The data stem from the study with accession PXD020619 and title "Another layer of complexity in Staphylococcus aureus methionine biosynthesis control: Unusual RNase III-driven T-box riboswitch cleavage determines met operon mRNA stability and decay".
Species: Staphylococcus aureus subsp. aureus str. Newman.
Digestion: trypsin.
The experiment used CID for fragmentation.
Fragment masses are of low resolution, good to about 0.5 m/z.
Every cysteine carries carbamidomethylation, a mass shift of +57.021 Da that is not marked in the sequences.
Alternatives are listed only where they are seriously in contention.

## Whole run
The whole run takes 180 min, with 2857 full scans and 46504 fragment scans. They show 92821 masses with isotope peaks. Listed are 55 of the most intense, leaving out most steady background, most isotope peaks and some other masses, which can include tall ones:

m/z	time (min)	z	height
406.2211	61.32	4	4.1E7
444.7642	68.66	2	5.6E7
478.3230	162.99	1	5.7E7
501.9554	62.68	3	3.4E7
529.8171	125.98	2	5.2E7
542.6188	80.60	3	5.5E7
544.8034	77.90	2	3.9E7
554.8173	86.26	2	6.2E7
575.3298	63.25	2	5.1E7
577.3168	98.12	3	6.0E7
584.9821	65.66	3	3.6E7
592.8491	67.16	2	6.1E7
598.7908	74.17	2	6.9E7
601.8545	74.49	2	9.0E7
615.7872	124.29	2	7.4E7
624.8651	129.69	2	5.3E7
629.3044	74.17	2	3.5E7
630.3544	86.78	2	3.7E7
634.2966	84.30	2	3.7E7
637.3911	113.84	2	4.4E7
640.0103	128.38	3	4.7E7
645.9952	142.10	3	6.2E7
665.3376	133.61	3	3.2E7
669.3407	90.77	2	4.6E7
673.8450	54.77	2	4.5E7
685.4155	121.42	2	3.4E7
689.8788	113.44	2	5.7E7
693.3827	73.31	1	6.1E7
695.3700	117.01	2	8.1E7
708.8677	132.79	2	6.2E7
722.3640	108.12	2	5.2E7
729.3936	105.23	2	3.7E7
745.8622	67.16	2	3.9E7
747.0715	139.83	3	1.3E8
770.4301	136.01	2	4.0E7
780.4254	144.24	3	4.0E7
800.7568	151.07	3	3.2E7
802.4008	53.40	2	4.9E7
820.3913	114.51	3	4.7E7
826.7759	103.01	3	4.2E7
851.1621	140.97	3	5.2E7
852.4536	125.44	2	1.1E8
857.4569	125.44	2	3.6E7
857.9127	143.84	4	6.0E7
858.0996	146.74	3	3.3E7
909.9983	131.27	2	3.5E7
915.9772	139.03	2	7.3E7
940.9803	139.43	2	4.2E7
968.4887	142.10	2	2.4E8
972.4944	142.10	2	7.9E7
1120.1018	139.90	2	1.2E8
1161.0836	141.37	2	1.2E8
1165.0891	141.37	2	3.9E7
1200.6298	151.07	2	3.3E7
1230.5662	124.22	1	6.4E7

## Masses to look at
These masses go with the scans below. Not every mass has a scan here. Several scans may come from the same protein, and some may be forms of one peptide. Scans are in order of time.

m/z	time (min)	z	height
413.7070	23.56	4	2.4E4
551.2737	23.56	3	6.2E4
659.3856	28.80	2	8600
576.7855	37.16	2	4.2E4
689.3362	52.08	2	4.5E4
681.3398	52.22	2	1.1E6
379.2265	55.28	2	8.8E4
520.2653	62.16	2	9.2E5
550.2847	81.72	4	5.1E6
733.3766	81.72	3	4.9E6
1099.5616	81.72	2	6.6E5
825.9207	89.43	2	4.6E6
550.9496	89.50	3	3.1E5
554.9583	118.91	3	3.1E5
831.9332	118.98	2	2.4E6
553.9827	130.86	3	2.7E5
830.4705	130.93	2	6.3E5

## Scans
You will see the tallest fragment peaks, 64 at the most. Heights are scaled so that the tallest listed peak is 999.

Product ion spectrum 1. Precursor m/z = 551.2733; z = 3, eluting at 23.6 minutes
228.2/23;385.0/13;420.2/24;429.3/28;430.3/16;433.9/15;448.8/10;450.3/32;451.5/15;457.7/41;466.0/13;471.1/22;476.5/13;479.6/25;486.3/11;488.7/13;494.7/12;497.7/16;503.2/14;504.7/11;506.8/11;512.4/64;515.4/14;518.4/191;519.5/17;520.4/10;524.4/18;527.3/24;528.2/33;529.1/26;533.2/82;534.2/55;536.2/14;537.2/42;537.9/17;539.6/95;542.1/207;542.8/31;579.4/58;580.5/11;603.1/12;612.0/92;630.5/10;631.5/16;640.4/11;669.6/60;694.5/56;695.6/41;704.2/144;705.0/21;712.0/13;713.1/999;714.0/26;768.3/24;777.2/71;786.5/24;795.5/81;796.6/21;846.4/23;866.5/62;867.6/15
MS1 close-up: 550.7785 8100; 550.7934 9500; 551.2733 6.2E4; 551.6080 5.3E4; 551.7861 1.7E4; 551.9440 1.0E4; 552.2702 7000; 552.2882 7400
Marked peaks:
713.1 → y12++
518.4 → y13+++
704.2 → y12-H2O++
612.0 → y10++
795.5 → y6
777.2 → y13++
866.5 → y7
669.6 → y11++
579.4 → y4
694.5 → y5
450.3 → y3
429.3 → b8++
527.3 → b5-NH3
786.5 → b7
228.2 → b2
796.6 → y6 M+1
867.6 → y7 M+1
580.5 → y4 M+1
Assignment: VKSDNNKATDEFQR
Match probability: 99%
From: Small ribosomal subunit protein bS6 (rpsF, A6QE47)

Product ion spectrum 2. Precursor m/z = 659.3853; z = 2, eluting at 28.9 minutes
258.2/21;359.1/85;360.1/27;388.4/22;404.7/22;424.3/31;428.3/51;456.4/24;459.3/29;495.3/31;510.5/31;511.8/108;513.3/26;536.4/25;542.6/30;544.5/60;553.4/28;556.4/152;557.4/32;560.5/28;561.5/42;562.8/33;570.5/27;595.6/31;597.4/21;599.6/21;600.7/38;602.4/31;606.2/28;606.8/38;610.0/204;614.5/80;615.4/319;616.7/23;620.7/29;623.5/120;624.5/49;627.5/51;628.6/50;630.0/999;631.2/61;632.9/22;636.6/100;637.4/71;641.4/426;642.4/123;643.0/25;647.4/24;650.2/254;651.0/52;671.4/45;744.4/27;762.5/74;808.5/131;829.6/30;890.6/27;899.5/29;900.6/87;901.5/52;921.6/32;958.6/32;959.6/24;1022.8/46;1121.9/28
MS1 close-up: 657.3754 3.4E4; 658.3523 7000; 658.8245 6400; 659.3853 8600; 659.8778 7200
Marked peaks:
650.2 → precursor-H2O++
610.0 → y11++
556.4 → y5
808.5 → y7
511.8 → y9++
762.5 → b7
428.3 → y4
671.4 → y6
921.6 → y8
557.4 → y5 M+1
744.4 → b7-H2O
890.6 → b8
647.4 → b6
Assignment: VPVTIHDKPVGR
Match probability: 99%
From: Uncharacterized protein (NWMN_2436, A0A0H3KAK9)

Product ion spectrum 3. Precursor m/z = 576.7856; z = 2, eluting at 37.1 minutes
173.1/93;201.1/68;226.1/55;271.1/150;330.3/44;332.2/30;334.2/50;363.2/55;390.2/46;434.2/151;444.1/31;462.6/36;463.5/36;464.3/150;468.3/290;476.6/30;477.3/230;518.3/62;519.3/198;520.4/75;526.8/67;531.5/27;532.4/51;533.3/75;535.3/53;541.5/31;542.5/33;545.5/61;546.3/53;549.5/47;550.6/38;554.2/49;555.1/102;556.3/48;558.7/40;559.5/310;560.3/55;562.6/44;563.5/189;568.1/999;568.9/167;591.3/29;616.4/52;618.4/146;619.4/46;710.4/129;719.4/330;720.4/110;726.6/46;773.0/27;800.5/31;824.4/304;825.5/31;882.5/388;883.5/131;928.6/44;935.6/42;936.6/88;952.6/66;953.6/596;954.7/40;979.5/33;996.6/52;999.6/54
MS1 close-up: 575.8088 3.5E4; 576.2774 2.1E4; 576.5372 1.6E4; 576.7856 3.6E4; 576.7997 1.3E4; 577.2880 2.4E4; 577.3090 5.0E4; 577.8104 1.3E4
Marked peaks: none
Assignment: no peptide assigned

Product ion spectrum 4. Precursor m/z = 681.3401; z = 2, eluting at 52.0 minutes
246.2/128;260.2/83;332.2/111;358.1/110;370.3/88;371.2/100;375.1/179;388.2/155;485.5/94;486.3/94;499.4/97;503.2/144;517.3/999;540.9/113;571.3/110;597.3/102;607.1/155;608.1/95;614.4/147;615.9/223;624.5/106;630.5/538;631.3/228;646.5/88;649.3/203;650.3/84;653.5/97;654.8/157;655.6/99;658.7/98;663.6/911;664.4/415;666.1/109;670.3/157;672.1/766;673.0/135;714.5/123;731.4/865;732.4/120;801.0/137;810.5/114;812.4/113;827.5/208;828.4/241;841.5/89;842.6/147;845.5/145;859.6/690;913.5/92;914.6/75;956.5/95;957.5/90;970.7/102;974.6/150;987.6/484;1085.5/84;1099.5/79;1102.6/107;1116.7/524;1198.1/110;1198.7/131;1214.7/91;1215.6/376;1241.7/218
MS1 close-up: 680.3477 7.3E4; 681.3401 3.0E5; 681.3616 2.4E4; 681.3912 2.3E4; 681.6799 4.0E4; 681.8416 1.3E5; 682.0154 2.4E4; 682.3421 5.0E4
Marked peaks:
517.3 → y4
731.4 → y6
672.1 → precursor-H2O++
859.6 → y7
630.5 → y5
1116.7 → y9
987.6 → y8
1215.6 → b10
828.4 → b7-NH3
615.9 → y10++
827.5 → b7-H2O
375.1 → b3
388.2 → y3
974.6 → b8
614.4 → b5-NH3
845.5 → b7
503.2 → b4
246.2 → b2
358.1 → b3-NH3
1102.6 → b9
499.4 → y4-H2O
956.5 → b8-H2O
841.5 → y7-H2O
370.3 → y3-H2O
1085.5 → b9-NH3
260.2 → y2
1099.5 → y9-NH3
Assignment: MNEQQTIEQIK
Match probability: 99%
From: Uncharacterized protein (NWMN_1768, A0A0H3KDM7)

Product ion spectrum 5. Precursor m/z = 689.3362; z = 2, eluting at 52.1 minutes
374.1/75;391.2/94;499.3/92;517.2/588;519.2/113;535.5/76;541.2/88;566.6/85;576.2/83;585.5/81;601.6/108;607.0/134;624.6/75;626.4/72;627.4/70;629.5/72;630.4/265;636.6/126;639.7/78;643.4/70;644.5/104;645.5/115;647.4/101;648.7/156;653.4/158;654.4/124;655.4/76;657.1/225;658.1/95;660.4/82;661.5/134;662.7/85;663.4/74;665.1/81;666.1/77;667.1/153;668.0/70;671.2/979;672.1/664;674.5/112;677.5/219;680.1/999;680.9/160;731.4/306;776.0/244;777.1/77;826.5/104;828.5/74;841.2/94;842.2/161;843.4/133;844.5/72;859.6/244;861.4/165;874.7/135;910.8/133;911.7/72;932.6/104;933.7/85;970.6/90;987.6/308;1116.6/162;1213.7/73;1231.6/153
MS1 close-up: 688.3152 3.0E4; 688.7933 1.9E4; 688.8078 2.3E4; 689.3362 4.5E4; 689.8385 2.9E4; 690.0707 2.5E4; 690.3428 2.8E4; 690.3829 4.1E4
Against scan 4, this peptide measures about 15.99 Da heavier. Recurring here: scan 4's y4, y5, y6, y7, y8 and y9. Shifted by that mass: scan 4's b3 to 391.2, b4 to 519.2, b7 to 861.4, b10 to 1231.6.
Marked peaks:
680.1 → precursor-H2O++
517.2 → y4
987.6 → y8
731.4 → y6
630.4 → y5
859.6 → y7
861.4 → b7
1116.6 → y9
1231.6 → b10
519.2 → b4
647.4 → b5
391.2 → b3
499.3 → y4-H2O
374.1 → b3-NH3
Assignment: M(ox)NEQQTIEQIK
Match probability: 99%
From: Uncharacterized protein (NWMN_1768, A0A0H3KDM7)

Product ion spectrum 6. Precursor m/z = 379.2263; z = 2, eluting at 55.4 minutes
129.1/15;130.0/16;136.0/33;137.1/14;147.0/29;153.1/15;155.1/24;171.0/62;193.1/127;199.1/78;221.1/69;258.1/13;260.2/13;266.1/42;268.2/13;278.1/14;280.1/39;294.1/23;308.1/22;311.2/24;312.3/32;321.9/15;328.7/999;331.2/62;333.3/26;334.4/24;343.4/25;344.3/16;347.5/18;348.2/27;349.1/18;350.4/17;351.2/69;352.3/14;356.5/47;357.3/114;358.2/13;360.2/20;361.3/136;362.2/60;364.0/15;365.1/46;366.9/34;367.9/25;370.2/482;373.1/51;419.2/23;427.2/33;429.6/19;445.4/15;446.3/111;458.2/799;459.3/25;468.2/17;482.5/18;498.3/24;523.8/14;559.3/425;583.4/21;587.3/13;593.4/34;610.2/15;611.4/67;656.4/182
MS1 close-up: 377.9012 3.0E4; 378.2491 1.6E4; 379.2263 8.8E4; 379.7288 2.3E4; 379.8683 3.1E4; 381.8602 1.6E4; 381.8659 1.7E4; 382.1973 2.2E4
Marked peaks:
328.7 → y6++
370.2 → precursor-H2O++
559.3 → y5
656.4 → y6
446.3 → y4
199.1 → b2
611.4 → b6
171.0 → a2
331.2 → y3
593.4 → b6-H2O
427.2 → b4
312.3 → b3
498.3 → b5
294.1 → b3-H2O
583.4 → a6
Assignment: TPLDAIK
Match probability: 99%
From: Isopentenyl-diphosphate delta-isomerase (fni, A6QJI7)

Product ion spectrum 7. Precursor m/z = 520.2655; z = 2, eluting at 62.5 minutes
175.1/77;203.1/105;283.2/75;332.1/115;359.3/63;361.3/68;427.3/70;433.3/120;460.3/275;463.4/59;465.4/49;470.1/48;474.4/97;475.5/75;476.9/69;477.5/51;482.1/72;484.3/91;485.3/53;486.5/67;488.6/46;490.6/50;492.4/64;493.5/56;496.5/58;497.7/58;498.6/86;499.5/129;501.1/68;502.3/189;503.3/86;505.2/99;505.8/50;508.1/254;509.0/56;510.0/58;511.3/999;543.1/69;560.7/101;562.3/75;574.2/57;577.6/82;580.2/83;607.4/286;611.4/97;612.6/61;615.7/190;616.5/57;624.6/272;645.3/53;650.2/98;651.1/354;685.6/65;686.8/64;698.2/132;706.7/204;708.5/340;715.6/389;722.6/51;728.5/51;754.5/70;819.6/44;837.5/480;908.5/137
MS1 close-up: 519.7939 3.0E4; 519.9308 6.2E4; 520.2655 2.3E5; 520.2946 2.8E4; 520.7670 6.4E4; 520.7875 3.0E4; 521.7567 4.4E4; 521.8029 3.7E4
Marked peaks:
511.3 → precursor-H2O++
837.5 → y7
708.5 → y6
607.4 → y5
460.3 → y4
908.5 → y8
433.3 → b4
332.1 → b3
203.1 → b2
580.2 → b5
562.3 → b5-H2O
359.3 → y3
819.6 → y7-H2O
Assignment: MAETFTIAR
Match probability: 99%
From: Isopentenyl-diphosphate delta-isomerase (fni, A6QJI7)

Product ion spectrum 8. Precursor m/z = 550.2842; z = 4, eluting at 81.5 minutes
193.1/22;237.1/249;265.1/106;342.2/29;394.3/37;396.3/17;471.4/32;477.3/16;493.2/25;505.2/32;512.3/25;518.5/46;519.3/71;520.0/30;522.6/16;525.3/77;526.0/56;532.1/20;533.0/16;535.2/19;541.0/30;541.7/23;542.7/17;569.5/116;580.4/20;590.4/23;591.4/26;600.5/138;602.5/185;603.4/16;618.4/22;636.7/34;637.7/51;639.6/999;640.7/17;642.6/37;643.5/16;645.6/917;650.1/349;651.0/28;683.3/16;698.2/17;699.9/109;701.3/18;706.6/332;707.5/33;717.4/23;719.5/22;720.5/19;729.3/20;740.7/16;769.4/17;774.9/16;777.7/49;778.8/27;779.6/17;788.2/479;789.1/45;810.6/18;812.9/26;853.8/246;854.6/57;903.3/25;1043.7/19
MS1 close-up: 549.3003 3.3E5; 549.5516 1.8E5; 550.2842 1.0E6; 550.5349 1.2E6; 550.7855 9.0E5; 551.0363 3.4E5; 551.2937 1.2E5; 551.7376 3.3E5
Marked peaks:
639.6 → y16-H2O+++
645.6 → y16+++
788.2 → y13++
650.1 → y11++
706.6 → y12++
237.1 → a2
853.8 → y14++
602.5 → y15+++
600.5 → y10++
569.5 → y14+++ or b9-H2O++
699.9 → y17+++
265.1 → b2
493.2 → b4
590.4 → y5
719.5 → y6
Assignment: TYEVMYIVRPNIEEDAKK
Match probability: 99%
From: Small ribosomal subunit protein bS6 (rpsF, A6QE47)

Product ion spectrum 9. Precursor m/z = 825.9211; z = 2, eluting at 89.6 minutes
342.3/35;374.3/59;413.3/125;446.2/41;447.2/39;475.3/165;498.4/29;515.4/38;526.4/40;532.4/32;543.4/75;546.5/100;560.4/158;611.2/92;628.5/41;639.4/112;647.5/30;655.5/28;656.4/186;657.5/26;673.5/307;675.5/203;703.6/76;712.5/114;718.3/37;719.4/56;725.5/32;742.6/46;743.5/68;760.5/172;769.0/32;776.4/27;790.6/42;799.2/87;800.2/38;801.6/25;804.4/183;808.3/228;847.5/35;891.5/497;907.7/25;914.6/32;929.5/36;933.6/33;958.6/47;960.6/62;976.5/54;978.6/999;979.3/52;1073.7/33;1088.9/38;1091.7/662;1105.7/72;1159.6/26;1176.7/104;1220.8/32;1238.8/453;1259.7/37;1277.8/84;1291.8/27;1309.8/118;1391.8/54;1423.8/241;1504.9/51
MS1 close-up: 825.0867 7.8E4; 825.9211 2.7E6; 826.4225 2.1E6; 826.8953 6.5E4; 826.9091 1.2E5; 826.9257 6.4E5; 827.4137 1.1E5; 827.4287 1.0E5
Marked peaks:
978.6 → y9
1091.7 → y10
891.5 → y8
1238.8 → y11
673.5 → b6
1423.8 → y13
675.5 → y6
656.4 → b6-NH3
804.4 → y7
760.5 → b7
475.3 → y4
560.4 → b5
413.3 → b4
1309.8 → y12
712.5 → y13++
1176.7 → b11
546.5 → y5 or y10++
611.2 → y11-H2O++
1277.8 → b12
543.4 → b5-NH3
1105.7 → b10
743.5 → b7-NH3
960.6 → y9-H2O
374.3 → y3
1391.8 → b13
976.5 → b9
1504.9 → b14
958.6 → b9-H2O
742.6 → b7-H2O
1259.7 → b12-H2O
847.5 → b8
342.3 → b3
1073.7 → y10-H2O
532.4 → a5
769.0 → y14++
1220.8 → y11-H2O
1291.8 → y12-H2O
1159.6 → b11-NH3
Assignment: NINAFLSSEEATNLK
Match probability: 99%
From: Uncharacterized protein (ACR79_02820, W8U6A7)

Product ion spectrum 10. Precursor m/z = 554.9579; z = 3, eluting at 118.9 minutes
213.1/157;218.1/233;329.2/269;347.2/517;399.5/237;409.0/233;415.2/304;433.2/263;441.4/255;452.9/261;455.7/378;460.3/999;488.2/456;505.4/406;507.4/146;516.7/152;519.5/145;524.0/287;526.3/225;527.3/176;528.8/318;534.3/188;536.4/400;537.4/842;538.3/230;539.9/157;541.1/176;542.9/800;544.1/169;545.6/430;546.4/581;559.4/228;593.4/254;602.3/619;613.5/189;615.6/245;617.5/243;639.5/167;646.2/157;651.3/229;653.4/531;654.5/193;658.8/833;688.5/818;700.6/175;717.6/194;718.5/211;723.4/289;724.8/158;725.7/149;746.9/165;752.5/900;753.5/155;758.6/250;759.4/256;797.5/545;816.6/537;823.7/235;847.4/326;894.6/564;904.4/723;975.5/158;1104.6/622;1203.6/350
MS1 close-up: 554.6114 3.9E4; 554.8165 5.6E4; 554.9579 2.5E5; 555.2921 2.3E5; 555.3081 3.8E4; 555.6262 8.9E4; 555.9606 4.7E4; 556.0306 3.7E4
Marked peaks:
460.3 → y4
658.8 → b13++
688.5 → y6
904.4 → b9
1104.6 → b11
602.3 → b12++
546.4 → b5
816.6 → y8
347.2 → y3
488.2 → b10++
1203.6 → b12
847.4 → b8
415.2 → b8-H2O++ or b4-H2O
723.4 → b14++
524.0 → y10++
329.2 → y3-H2O
433.2 → b4
452.9 → b9++
593.4 → b12-H2O++
758.6 → y15++
617.5 → b6
218.1 → y2
409.0 → y8++
559.4 → y5
718.5 → b7
975.5 → b10
Assignment: FN(deam)GILATEGAEVLEAK
Match probability: 90%
From: Small ribosomal subunit protein bS6 (rpsF, A6QE47)

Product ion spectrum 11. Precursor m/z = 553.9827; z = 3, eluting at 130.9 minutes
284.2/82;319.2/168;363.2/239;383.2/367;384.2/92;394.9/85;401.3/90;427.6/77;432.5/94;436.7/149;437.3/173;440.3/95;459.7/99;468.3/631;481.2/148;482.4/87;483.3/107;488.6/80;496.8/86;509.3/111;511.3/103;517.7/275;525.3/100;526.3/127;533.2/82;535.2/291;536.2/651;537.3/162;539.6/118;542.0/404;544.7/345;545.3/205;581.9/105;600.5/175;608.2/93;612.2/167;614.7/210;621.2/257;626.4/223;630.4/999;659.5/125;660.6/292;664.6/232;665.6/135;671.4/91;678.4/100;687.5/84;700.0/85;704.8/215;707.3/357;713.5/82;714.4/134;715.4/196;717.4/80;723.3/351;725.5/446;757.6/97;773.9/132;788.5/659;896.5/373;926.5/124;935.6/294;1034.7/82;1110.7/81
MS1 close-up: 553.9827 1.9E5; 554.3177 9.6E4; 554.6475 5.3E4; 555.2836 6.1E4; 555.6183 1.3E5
Marked peaks:
630.4 → y11++
788.5 → y7
468.3 → y8++
725.5 → b7
383.2 → b4-H2O
707.3 → b13++
723.3 → y13++
935.6 → y8
660.6 → y6
363.2 → b7++
626.4 → b6
545.3 → y5
319.2 → y3
773.9 → y14++
581.9 → y10++
757.6 → b14++
384.2 → b4-H2O M+1
401.3 → b4
394.9 → y7++
284.2 → b3-H2O
1034.7 → y9
427.6 → b8-H2O++
Assignment: ITSVPQVFQDILATK
Match probability: 99%
From: Uncharacterized protein (NWMN_2436, A0A0H3KAK9)

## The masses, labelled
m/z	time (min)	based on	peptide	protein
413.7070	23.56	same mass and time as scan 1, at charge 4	VKSDNNKATDEFQR	rpsF
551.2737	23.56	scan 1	VKSDNNKATDEFQR	rpsF
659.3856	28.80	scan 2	VPVTIHDKPVGR	Uncharacterized protein (A0A0H3KAK9)
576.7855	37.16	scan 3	unassigned	-
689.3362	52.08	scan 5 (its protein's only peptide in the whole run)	M(ox)NEQQTIEQIK	Uncharacterized protein (A0A0H3KDM7) (rests on one peptide)
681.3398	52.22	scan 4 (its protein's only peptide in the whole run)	MNEQQTIEQIK	Uncharacterized protein (A0A0H3KDM7) (rests on one peptide)
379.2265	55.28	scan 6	TPLDAIK	fni
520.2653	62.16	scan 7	MAETFTIAR	fni
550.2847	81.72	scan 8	TYEVMYIVRPNIEEDAKK	rpsF
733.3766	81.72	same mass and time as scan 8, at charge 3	TYEVMYIVRPNIEEDAKK	rpsF
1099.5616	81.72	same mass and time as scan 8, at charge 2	TYEVMYIVRPNIEEDAKK	rpsF
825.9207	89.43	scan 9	NINAFLSSEEATNLK	Uncharacterized protein (W8U6A7)
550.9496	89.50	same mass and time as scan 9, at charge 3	NINAFLSSEEATNLK	Uncharacterized protein (W8U6A7)
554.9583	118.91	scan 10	FN(deam)GILATEGAEVLEAK	rpsF
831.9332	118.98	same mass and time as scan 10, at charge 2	FN(deam)GILATEGAEVLEAK	rpsF
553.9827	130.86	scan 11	ITSVPQVFQDILATK	Uncharacterized protein (A0A0H3KAK9)
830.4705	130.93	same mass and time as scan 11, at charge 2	ITSVPQVFQDILATK	Uncharacterized protein (A0A0H3KAK9)

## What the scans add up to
- Scans 1, 8 and 10: 3 peptides of Small ribosomal subunit protein bS6 (rpsF, A6QE47). These scans cover residues 3-20, 26-41 and 65-78 of its 98 residues.
- Scans 2 and 11: 2 peptides of Uncharacterized protein (NWMN_2436, A0A0H3KAK9). These scans cover residues 70-81 and 122-136 of its 136 residues.
- Scans 6 and 7: 2 peptides of Isopentenyl-diphosphate delta-isomerase (fni, A6QJI7). These scans cover residues 105-113 and 265-271 of its 349 residues.